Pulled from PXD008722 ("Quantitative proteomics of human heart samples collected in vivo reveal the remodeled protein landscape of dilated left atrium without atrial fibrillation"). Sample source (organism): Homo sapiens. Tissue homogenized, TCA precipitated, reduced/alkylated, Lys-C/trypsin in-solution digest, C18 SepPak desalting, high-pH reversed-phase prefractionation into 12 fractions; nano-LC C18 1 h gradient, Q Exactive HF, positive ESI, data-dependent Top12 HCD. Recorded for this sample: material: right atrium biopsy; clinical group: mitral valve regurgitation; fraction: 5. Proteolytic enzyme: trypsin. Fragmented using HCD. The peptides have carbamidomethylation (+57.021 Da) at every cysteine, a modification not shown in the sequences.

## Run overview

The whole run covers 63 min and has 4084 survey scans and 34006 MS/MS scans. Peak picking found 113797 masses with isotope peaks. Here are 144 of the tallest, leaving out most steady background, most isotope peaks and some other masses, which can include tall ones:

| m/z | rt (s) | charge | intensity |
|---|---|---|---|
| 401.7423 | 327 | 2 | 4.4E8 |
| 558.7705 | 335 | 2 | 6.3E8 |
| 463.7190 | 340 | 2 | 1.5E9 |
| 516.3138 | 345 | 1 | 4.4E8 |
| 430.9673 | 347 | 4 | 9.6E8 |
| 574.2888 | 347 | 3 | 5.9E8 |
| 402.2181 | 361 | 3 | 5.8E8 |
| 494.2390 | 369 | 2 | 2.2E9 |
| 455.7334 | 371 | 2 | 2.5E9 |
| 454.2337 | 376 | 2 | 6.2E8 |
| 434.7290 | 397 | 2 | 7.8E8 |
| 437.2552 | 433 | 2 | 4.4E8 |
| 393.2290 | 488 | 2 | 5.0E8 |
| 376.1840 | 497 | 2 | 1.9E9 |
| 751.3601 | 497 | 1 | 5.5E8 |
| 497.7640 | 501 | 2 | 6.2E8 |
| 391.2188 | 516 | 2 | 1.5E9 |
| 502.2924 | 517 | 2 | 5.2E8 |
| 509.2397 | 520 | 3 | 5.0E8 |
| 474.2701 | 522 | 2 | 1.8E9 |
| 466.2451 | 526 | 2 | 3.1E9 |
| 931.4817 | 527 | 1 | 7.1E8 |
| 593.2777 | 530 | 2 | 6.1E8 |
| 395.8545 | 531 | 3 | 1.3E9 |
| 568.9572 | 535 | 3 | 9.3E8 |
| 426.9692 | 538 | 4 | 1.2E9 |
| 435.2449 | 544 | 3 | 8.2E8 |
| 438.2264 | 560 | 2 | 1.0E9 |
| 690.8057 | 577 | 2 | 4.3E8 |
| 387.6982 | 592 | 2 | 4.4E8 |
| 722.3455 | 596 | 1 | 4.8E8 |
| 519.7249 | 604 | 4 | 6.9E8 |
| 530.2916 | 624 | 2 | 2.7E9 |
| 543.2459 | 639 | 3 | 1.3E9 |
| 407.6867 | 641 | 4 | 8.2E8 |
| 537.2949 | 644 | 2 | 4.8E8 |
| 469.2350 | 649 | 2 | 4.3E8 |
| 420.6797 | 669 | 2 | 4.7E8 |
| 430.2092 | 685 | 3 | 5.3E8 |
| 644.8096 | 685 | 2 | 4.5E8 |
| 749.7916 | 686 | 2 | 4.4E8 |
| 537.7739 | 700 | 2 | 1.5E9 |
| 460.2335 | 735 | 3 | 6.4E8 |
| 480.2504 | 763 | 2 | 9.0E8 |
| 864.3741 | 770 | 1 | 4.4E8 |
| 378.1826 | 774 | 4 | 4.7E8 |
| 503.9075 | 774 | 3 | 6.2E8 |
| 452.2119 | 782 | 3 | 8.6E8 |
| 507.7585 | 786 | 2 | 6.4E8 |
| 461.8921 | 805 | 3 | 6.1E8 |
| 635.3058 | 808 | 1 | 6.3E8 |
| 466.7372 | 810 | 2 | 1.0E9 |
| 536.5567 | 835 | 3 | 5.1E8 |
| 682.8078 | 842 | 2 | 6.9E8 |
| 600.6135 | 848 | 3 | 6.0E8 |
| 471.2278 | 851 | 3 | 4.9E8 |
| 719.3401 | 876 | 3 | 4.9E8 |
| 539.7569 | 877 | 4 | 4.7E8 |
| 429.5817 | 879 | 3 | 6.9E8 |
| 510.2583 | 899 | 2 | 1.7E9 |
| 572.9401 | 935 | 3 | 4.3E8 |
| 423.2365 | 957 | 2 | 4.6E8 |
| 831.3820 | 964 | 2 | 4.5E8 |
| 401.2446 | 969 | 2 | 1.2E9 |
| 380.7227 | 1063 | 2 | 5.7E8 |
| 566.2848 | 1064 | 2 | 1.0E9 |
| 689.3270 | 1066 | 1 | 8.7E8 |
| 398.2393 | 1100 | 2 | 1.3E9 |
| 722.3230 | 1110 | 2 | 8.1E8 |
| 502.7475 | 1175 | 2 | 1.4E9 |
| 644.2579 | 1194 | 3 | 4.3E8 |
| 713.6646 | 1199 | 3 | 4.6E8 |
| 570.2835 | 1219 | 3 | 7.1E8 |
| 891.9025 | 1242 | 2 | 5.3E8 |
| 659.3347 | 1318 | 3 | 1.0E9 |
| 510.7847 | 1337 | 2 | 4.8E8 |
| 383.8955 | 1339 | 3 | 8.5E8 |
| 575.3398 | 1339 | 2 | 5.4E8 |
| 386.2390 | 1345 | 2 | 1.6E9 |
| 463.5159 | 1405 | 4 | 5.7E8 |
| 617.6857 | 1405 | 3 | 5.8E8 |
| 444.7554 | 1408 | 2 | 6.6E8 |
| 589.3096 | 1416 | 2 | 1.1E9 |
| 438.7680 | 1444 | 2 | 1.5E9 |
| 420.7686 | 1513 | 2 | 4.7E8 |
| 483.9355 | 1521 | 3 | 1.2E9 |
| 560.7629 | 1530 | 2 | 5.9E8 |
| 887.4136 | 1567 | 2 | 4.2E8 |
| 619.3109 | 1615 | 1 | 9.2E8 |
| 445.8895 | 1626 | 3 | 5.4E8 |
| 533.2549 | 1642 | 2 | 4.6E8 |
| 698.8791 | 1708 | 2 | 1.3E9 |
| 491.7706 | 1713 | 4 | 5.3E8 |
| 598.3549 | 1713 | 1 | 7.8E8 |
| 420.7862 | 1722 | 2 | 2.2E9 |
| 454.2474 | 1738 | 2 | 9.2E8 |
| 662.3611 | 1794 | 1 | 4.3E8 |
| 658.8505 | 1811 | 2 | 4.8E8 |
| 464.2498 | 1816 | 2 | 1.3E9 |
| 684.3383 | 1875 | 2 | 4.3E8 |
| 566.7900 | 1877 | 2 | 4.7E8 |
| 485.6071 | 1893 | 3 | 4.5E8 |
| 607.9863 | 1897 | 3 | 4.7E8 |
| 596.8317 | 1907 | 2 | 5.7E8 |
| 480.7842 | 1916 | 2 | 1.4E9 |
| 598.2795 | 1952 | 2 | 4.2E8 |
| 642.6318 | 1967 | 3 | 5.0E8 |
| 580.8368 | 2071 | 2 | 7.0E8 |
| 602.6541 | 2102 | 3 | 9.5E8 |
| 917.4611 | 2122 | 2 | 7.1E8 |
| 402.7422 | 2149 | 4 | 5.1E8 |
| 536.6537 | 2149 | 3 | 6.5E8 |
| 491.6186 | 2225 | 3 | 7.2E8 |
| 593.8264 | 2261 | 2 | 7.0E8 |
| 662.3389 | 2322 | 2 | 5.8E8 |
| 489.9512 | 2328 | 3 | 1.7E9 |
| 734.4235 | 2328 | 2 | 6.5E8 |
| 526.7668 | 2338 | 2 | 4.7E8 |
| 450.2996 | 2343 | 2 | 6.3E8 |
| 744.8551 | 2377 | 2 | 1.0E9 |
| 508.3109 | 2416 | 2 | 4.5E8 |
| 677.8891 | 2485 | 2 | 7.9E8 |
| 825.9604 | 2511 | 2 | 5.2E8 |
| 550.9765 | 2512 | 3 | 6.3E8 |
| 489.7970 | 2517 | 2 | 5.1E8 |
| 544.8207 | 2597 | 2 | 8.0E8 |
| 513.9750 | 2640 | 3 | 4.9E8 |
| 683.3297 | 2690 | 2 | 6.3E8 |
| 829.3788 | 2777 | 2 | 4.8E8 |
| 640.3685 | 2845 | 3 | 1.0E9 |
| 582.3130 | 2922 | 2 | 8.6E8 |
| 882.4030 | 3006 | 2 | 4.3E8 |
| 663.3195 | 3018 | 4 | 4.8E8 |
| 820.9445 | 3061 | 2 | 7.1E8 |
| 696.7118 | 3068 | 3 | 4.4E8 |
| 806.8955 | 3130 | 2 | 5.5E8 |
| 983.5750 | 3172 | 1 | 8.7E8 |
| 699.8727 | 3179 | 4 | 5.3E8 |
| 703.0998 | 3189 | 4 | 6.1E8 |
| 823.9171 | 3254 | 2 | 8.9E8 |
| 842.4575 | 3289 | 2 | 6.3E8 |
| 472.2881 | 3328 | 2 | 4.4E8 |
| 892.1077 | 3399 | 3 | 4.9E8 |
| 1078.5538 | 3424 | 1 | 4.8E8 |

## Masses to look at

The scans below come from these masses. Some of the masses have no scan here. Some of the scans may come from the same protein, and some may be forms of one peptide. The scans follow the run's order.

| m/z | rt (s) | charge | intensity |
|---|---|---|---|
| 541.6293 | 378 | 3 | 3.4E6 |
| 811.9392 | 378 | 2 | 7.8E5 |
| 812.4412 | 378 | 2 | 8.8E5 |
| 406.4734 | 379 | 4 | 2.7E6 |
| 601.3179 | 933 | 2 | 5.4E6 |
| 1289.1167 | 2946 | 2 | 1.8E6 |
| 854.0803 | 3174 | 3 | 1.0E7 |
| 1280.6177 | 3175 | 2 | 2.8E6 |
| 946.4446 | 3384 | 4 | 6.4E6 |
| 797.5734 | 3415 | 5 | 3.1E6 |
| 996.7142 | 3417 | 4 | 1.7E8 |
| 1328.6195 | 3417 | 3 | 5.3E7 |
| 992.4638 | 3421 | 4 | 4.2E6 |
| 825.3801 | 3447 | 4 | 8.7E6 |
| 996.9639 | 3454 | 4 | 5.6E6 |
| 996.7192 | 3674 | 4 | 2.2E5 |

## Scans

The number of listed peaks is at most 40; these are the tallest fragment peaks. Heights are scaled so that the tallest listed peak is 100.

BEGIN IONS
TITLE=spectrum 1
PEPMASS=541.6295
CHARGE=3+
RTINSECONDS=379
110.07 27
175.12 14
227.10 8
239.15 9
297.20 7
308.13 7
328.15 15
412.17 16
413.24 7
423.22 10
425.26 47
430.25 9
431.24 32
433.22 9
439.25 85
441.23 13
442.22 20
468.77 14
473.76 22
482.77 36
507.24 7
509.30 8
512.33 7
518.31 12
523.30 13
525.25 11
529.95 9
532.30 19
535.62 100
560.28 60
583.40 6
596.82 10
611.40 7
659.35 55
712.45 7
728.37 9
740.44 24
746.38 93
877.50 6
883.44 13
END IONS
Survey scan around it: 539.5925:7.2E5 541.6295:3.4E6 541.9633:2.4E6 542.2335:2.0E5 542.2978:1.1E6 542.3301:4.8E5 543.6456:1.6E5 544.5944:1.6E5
Sequence: VRQKVEHSVEGAQR
P(correct): 0.99
Ions assigned: 110.07 is immonium H | 175.12 is y1 | 239.15 is b2-NH3 | 297.20 is b5-H2O²⁺ | 430.25 is b7-H2O²⁺ | 431.24 is y4 | 433.22 is y8-H2O²⁺ | 439.25 is b7²⁺ | 442.22 is y8²⁺ | 473.76 is b8-H2O²⁺ | 482.77 is b8²⁺ | 512.33 is b4 | 523.30 is b9-H2O²⁺ | 532.30 is b9²⁺ | 535.62 is p-H2O³⁺ | 560.28 is y5 | 583.40 is a5 | 596.82 is b10²⁺ | 611.40 is b5 | 659.35 is y6 | 712.45 is a6 | 728.37 is y7-H2O | 740.44 is b6 | 746.38 is y7 | 877.50 is b7 | 883.44 is y8

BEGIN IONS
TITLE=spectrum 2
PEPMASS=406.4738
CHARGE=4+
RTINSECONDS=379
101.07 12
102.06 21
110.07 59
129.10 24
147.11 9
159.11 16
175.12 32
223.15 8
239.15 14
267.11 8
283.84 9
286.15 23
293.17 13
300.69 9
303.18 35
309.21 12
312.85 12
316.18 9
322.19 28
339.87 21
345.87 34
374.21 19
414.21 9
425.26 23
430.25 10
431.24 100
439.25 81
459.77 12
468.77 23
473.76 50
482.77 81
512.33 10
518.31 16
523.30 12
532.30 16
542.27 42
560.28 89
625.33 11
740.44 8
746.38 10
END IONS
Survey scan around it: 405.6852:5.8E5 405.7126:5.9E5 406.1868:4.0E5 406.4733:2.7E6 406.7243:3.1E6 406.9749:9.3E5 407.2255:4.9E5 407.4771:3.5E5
Same neutral mass as scan 1, at another charge and at about the same time. Recurring here: that scan's b6, b7²⁺, b8²⁺, b9²⁺, y1, y4, y5 and y7.
Sequence: VRQKVEHSVEGAQR
P(correct): 0.99
Ions assigned: 101.07 is immonium Q | 102.06 is immonium E | 110.07 is immonium H | 175.12 is y1 | 239.15 is b2-NH3 | 267.11 is int. EH | 286.15 is y2-NH3 | 293.17 is b7³⁺ | 303.18 is y2 | 322.19 is b8³⁺ | 374.21 is y3 | 414.21 is y4-NH3 | 430.25 is b7-H2O²⁺ | 431.24 is y4 | 439.25 is b7²⁺ | 473.76 is b8-H2O²⁺ | 482.77 is b8²⁺ | 512.33 is b4 | 523.30 is b9-H2O²⁺ | 532.30 is b9²⁺ | 542.27 is y5-H2O | 560.28 is y5 | 625.33 is b11²⁺ | 740.44 is b6 | 746.38 is y7

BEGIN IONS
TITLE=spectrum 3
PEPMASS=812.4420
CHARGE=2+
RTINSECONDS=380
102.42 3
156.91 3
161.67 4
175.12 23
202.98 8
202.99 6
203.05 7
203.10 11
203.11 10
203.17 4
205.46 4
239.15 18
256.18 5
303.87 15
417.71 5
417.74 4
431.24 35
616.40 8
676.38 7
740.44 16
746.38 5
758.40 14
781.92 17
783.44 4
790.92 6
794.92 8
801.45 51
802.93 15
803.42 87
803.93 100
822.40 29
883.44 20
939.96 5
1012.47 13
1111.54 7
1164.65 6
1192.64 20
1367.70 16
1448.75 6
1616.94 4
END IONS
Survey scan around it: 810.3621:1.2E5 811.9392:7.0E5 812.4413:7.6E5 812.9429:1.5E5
Sequence: VRQKVEHSVEGAQR as its M+1 isotope
P(correct): 0.99
Ions assigned: 175.12 is y1 | 239.15 is b2-NH3 | 256.18 is b2 | 431.24 is y4 | 740.44 is b6 | 746.38 is y7 | 802.93 is p-H2O²⁺ | 803.42 is p-NH3²⁺ | 803.93 is p-NH3²⁺ isotope | 883.44 is y8 | 1012.47 is y9 | 1111.54 is y10 | 1164.65 is a10 | 1192.64 is b10 | 1367.70 is y12 | 1448.75 is b13

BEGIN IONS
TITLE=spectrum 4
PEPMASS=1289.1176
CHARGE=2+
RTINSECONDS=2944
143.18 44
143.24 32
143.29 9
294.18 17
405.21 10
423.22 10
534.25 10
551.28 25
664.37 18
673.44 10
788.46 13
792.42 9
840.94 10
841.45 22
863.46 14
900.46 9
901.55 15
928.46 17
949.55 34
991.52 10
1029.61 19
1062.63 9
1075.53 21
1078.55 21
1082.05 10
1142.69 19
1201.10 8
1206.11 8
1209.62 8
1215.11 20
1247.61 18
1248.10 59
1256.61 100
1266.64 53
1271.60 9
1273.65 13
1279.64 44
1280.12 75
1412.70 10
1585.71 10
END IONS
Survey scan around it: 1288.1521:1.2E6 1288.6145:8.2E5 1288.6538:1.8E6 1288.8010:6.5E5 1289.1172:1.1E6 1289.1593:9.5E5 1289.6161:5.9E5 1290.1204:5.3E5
Sequence: QAQRGSSNVFSM[+15.9949]FEQAQIQEFK as its M+1 isotope
P(correct): 0.90
Ions assigned: 294.18 is y2 | 405.21 is y3-H2O | 423.22 is y3 | 534.25 is y4-NH3 | 551.28 is y4 | 664.37 is y5 | 792.42 is y6 | 863.46 is y7 | 900.46 is a9 | 928.46 is b9 | 991.52 is y8 | 1075.53 is b10 | 1256.61 is p-CH4SO²⁺ | 1585.71 is b14

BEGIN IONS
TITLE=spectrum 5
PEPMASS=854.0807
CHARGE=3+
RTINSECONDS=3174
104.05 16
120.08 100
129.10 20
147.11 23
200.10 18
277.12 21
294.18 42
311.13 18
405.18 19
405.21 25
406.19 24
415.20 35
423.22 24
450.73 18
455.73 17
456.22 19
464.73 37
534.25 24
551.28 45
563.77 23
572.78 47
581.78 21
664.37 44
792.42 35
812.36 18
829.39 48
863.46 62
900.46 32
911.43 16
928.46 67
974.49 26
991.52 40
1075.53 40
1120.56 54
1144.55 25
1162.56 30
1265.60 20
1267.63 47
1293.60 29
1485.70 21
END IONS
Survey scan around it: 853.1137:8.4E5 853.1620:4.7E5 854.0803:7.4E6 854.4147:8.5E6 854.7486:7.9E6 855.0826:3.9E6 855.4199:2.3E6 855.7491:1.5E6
Sequence: QAQRGSSNVFSMFEQAQIQEFK
P(correct): 0.99
Ions assigned: 104.05 is immonium M | 120.08 is immonium F | 129.10 is y1-H2O | 147.11 is y1 | 200.10 is b2 | 277.12 is int. FE | 294.18 is y2 | 311.13 is b3-NH3 | 405.18 is int. FEQ | 405.21 is y3-H2O | 406.19 is y3-NH3 | 415.20 is b8²⁺ | 423.22 is y3 | 455.73 is b9-H2O²⁺ | 456.22 is b9-NH3²⁺ | 464.73 is b9²⁺ | 534.25 is y4-NH3 | 551.28 is y4 | 572.78 is b11-H2O²⁺ | 581.78 is b11²⁺ | 664.37 is y5 | 792.42 is y6 | 812.36 is b8-NH3 | 829.39 is b8 | 863.46 is y7 | 900.46 is a9 | 911.43 is b9-NH3 | 928.46 is b9 | 974.49 is y8-NH3 | 991.52 is y8 | 1075.53 is b10 | 1120.56 is y9 | 1144.55 is b11-H2O | 1162.56 is b11 | 1265.60 is a12 | 1267.63 is y10 | 1293.60 is b12 | 1485.70 is y12

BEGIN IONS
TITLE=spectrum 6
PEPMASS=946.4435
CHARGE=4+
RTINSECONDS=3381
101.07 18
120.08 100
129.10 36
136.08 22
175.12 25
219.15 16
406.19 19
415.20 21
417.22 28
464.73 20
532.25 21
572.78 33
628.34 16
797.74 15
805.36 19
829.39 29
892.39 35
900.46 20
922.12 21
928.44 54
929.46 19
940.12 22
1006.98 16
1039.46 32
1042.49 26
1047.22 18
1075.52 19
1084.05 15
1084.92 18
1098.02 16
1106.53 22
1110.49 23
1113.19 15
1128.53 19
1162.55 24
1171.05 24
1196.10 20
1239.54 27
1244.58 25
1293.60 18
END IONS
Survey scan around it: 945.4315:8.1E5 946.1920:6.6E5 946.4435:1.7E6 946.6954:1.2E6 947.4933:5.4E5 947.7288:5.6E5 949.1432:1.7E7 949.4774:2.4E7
Sequence: QAQRGSSNVFSMFEQAQIQEFKEAFSCIDQNR as its M+2 isotope
P(correct): 0.99
Ions assigned: 101.07 is a1 | 120.08 is immonium F | 175.12 is y1 | 406.19 is b8-H2O²⁺ | 415.20 is b8²⁺ | 417.22 is y3 | 464.73 is b9²⁺ | 532.25 is y4 | 572.78 is b11-H2O²⁺ | 805.36 is y6 | 829.39 is b8 | 892.39 is y7 | 1006.98 is y16²⁺ | 1039.46 is y8 | 1042.49 is y17²⁺ | 1075.52 is b10 | 1098.02 is y18-NH3²⁺ | 1106.53 is y18²⁺ | 1110.49 is y9 | 1162.55 is b11 | 1171.05 is y19²⁺ | 1239.54 is y10 | 1244.58 is y20²⁺ | 1293.60 is b12

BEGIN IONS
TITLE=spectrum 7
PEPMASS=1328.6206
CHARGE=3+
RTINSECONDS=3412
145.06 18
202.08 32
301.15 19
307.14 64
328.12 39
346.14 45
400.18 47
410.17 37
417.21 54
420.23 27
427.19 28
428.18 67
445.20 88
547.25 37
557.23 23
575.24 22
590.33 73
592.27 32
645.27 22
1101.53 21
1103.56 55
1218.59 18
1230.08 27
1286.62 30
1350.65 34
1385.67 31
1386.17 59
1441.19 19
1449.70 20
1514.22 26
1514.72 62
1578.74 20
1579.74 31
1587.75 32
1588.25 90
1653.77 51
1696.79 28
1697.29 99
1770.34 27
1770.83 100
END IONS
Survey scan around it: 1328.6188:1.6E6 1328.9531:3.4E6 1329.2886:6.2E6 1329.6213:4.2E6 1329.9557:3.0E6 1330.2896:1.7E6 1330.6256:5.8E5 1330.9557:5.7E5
Sequence: GSSNVFSMFEQAQIQEFKEAFSCIDQNRDGIICK
P(correct): 0.90
Ions assigned: 145.06 is b2 | 202.08 is int. SN | 301.15 is int. SNV | 307.14 is y2 | 328.12 is b4-H2O | 346.14 is b4 | 417.21 is a5 | 420.23 is y3 | 427.19 is b5-H2O | 428.18 is b5-NH3 | 445.20 is b5 | 575.24 is b6-NH3 | 590.33 is y5 | 592.27 is b6 | 1103.56 is y9 | 1218.59 is y10 | 1385.67 is y23²⁺ | 1386.17 is y23²⁺ isotope | 1441.19 is y24-NH3²⁺ | 1449.70 is y24²⁺ | 1514.22 is y25²⁺ | 1514.72 is y25²⁺ isotope | 1578.74 is y13 | 1579.74 is y13 isotope | 1587.75 is y26²⁺ | 1588.25 is y26²⁺ isotope | 1696.79 is y28²⁺ | 1697.29 is y28²⁺ isotope

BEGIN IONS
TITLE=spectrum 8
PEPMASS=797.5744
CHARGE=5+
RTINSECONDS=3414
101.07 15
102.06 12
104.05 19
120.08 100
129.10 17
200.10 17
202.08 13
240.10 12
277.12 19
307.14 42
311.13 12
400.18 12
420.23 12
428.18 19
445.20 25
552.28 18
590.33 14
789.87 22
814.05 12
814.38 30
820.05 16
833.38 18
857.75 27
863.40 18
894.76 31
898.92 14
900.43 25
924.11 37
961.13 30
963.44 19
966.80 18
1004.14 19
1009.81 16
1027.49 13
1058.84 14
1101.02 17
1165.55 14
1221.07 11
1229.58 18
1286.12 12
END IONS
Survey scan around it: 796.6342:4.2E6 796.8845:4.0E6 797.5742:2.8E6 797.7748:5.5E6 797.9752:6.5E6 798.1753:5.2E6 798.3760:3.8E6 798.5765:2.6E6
The same neutral mass as scan 7, in a different charge state and at about the same time. The peaks in common include that scan's b5, y2, y3 and y5.
Sequence: GSSNVFSMFEQAQIQEFKEAFSCIDQNRDGIICK
P(correct): 0.99
Ions assigned: 101.07 is immonium Q | 102.06 is immonium E | 104.05 is immonium M | 120.08 is immonium F | 129.10 is y1-H2O | 200.10 is int. QA | 202.08 is int. SN | 277.12 is int. FE | 307.14 is y2 | 420.23 is y3 | 428.18 is b5-NH3 | 445.20 is b5 | 552.28 is y9²⁺ | 590.33 is y5 | 789.87 is y13²⁺ | 820.05 is y20³⁺ | 857.75 is y21³⁺ | 863.40 is y14²⁺ | 898.92 is y15²⁺ | 900.43 is y22³⁺ | 924.11 is y23³⁺ | 963.44 is y16²⁺ | 966.80 is y24³⁺ | 1009.81 is y25³⁺ | 1027.49 is y17²⁺ | 1058.84 is y26³⁺ | 1101.02 is y18²⁺ | 1165.55 is y19²⁺ | 1221.07 is y20-NH3²⁺ | 1229.58 is y20²⁺ | 1286.12 is y21²⁺

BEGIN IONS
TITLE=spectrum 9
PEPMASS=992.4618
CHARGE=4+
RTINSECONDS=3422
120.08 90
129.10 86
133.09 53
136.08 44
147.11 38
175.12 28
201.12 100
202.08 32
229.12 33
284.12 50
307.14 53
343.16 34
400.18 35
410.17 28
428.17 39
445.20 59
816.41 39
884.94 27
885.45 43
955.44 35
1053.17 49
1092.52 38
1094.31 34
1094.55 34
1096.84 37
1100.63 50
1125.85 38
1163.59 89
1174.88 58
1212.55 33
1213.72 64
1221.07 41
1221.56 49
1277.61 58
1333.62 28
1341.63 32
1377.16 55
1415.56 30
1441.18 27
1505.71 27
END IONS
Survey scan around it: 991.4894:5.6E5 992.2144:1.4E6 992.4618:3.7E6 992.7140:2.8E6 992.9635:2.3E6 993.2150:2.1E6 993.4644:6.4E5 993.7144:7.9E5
Sequence: GSSNVFSMFEQAQIQEFKEAFSCIDQN[-17.0265]RDGIICK
P(correct): 0.25
Next best: GSSNVFSMFEQAQIQEFKEAFSCIDQ[-17.0265]NRDGIICK (0.10); another sequence or form (0.65)
Positional isomers that this scan does not fully resolve.
Ions assigned for the first candidate: 120.08 is immonium F | 129.10 is y1-H2O | 147.11 is y1 | 201.12 is int. ID-CO | 202.08 is int. SN | 229.12 is int. ID | 307.14 is y2 | 428.17 is b5-NH3 | 445.20 is b5 | 1053.17 is y26³⁺ | 1092.52 is y18²⁺ | 1096.84 is y27³⁺ | 1125.85 is y28³⁺ | 1174.88 is y29³⁺ | 1212.55 is y20-NH3²⁺ | 1221.07 is y20²⁺ | 1277.61 is y21²⁺ | 1341.63 is y22²⁺ | 1377.16 is y23²⁺ | 1441.18 is y24²⁺ | 1505.71 is y25²⁺

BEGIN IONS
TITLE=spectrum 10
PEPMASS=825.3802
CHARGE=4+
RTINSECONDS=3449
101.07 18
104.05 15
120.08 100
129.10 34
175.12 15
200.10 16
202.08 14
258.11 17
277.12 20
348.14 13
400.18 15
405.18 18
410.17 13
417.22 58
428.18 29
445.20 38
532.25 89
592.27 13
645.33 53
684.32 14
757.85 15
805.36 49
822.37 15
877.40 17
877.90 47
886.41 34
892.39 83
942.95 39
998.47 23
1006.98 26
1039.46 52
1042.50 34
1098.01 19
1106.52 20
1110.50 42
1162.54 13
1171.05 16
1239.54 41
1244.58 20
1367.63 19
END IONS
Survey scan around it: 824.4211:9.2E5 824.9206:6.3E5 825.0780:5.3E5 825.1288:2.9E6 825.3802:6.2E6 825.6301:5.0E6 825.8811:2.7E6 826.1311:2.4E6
Sequence: GSSNVFSMFEQAQIQEFKEAFSCIDQNR as its M+1 isotope
P(correct): 0.99
Ions assigned: 101.07 is immonium Q | 104.05 is immonium M | 120.08 is immonium F | 175.12 is y1 | 200.10 is int. QA | 202.08 is int. SN | 258.11 is int. EQ | 277.12 is int. FE | 405.18 is int. FEQ | 417.22 is y3 | 428.18 is b5-NH3 | 445.20 is b5 | 532.25 is y4 | 592.27 is b6 | 645.33 is y5 | 684.32 is y11²⁺ | 757.85 is y12²⁺ | 805.36 is y6 | 822.37 is y13²⁺ | 877.40 is y14-H2O²⁺ | 877.90 is y14-NH3²⁺ | 886.41 is y14²⁺ | 892.39 is y7 | 942.95 is y15²⁺ | 998.47 is y16-NH3²⁺ | 1006.98 is y16²⁺ | 1039.46 is y8 | 1042.50 is y17²⁺ | 1098.01 is y18-NH3²⁺ | 1106.52 is y18²⁺ | 1110.50 is y9 | 1162.54 is y19-NH3²⁺ | 1171.05 is y19²⁺ | 1239.54 is y10 | 1244.58 is y20²⁺ | 1367.63 is y11

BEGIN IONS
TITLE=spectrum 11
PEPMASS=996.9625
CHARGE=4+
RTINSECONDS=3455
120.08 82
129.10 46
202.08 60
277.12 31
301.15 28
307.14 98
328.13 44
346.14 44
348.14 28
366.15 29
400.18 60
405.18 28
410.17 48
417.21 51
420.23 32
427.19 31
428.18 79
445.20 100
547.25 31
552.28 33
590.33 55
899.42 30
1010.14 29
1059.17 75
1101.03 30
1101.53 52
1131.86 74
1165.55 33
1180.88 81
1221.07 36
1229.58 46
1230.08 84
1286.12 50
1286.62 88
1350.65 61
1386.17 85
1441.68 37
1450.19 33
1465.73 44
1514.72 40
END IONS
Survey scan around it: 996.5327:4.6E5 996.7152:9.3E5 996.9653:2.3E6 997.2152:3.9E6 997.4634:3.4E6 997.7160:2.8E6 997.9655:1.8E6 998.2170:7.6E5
Against scan 7, this peptide measures about 0.98 Da heavier. The peaks in common include that scan's b4, b5, y2, y3 and y5. Moved by the same mass, divided by the ion's charge: that scan's y23²⁺ to 1386.17, y24²⁺ to 1450.19, y25²⁺ to 1514.72.
Sequence: GSSNVFSMFEQAQ[+0.9840]IQEFKEAFSCIDQNRDGIICK
P(correct): 0.55
Next best: GSSNVFSMFEQAQIQ[+0.9840]EFKEAFSCIDQNRDGIICK (0.25); another sequence or form (0.20)
Positional isomers that this scan does not fully resolve.
Ions assigned for the first candidate: 120.08 is immonium F | 129.10 is y1-H2O | 202.08 is int. SN | 277.12 is int. FE | 301.15 is int. SNV | 307.14 is y2 | 328.13 is b4-H2O | 346.14 is b4 | 348.14 is int. FSM-H2O | 366.15 is int. FSM | 405.18 is int. FEQ | 417.21 is a5 | 420.23 is y3 | 427.19 is b5-H2O | 428.18 is b5-NH3 | 445.20 is b5 | 552.28 is y9²⁺ | 590.33 is y5 | 1010.14 is y25³⁺ | 1059.17 is y26³⁺ | 1101.03 is y18²⁺ | 1101.53 is y18²⁺ isotope | 1131.86 is y28³⁺ | 1165.55 is y19²⁺ | 1180.88 is y29³⁺ | 1221.07 is y20-NH3²⁺ | 1229.58 is y20²⁺ | 1230.08 is y20²⁺ isotope | 1286.12 is y21²⁺ | 1286.62 is y21²⁺ isotope | 1350.65 is y22²⁺ | 1386.17 is y23²⁺ | 1441.68 is y24-NH3²⁺ | 1450.19 is y24²⁺ | 1514.72 is y25²⁺

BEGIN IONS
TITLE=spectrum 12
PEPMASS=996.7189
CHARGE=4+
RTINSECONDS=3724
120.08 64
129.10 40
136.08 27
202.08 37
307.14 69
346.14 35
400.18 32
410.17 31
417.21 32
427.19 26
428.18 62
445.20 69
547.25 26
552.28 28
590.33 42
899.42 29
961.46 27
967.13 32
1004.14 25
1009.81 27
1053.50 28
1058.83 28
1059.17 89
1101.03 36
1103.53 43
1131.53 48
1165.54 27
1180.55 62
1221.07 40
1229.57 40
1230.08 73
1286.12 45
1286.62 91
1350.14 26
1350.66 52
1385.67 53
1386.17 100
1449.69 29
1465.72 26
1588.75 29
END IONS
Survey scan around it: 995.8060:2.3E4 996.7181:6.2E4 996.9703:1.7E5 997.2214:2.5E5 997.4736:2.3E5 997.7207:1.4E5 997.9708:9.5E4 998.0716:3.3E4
Same neutral mass as scan 7, at another charge, but 5 min later. Shared peaks include that scan's b4, b5, y2, y5, y23²⁺ and y24²⁺.
Sequence: GSSNVFSMFEQAQIQEFKEAFSCIDQNRDGIICK
P(correct): 0.90
Ions assigned: 120.08 is immonium F | 129.10 is y1-H2O | 202.08 is int. SN | 307.14 is y2 | 346.14 is b4 | 417.21 is a5 | 427.19 is b5-H2O | 428.18 is b5-NH3 | 445.20 is b5 | 552.28 is y9²⁺ | 590.33 is y5 | 1009.81 is y25³⁺ | 1058.83 is y26³⁺ | 1059.17 is y26³⁺ isotope | 1101.03 is y18²⁺ | 1131.53 is y28³⁺ | 1165.54 is y19²⁺ | 1180.55 is y29³⁺ | 1221.07 is y20-NH3²⁺ | 1229.57 is y20²⁺ | 1230.08 is y20²⁺ isotope | 1286.12 is y21²⁺ | 1286.62 is y21²⁺ isotope | 1350.14 is y22²⁺ | 1385.67 is y23²⁺ | 1386.17 is y23²⁺ isotope | 1449.69 is y24²⁺

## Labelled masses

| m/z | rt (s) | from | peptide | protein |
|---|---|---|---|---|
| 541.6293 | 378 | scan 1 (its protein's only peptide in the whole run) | VRQKVEHSVEGAQR | JPH2 (rests on one peptide) |
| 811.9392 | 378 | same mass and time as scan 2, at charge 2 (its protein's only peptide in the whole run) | VRQKVEHSVEGAQR | JPH2 (rests on one peptide) |
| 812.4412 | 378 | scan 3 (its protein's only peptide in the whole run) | VRQKVEHSVEGAQR as its M+1 isotope | JPH2 (rests on one peptide) |
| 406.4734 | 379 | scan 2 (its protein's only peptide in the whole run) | VRQKVEHSVEGAQR | JPH2 (rests on one peptide) |
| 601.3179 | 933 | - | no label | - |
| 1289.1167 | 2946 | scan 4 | QAQRGSSNVFSM[+15.9949]FEQAQIQEFK as its M+1 isotope | MYL7 |
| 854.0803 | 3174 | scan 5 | QAQRGSSNVFSMFEQAQIQEFK | MYL7 |
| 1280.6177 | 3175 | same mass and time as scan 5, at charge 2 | QAQRGSSNVFSMFEQAQIQEFK | MYL7 |
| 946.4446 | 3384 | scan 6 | QAQRGSSNVFSMFEQAQIQEFKEAFSCIDQNR as its M+2 isotope | MYL7 |
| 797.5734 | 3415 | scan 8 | GSSNVFSMFEQAQIQEFKEAFSCIDQNRDGIICK | MYL7 |
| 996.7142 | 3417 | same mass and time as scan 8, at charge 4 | GSSNVFSMFEQAQIQEFKEAFSCIDQNRDGIICK | MYL7 |
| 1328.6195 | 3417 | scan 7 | GSSNVFSMFEQAQIQEFKEAFSCIDQNRDGIICK | MYL7 |
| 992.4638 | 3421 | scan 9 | GSSNVFSMFEQAQIQEFKEAFSCIDQN[-17.0265]RDGIICK (only a guess) | MYL7, if the peptide is right |
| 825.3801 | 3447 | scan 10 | GSSNVFSMFEQAQIQEFKEAFSCIDQNR as its M+1 isotope | MYL7 |
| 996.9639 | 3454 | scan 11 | GSSNVFSMFEQAQ[+0.9840]IQEFKEAFSCIDQNRDGIICK (site uncertain) | MYL7 |
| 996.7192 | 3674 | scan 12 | GSSNVFSMFEQAQIQEFKEAFSCIDQNRDGIICK | MYL7 |

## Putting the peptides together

- Scans 4, 5, 6, 7, 8, 10, 11 and 12: 4 peptides of Myosin regulatory light chain 2, atrial isoform (MYL7, Q01449). These scans cover residues 17-54 of its 175 residues. Scan 9 may belong here too.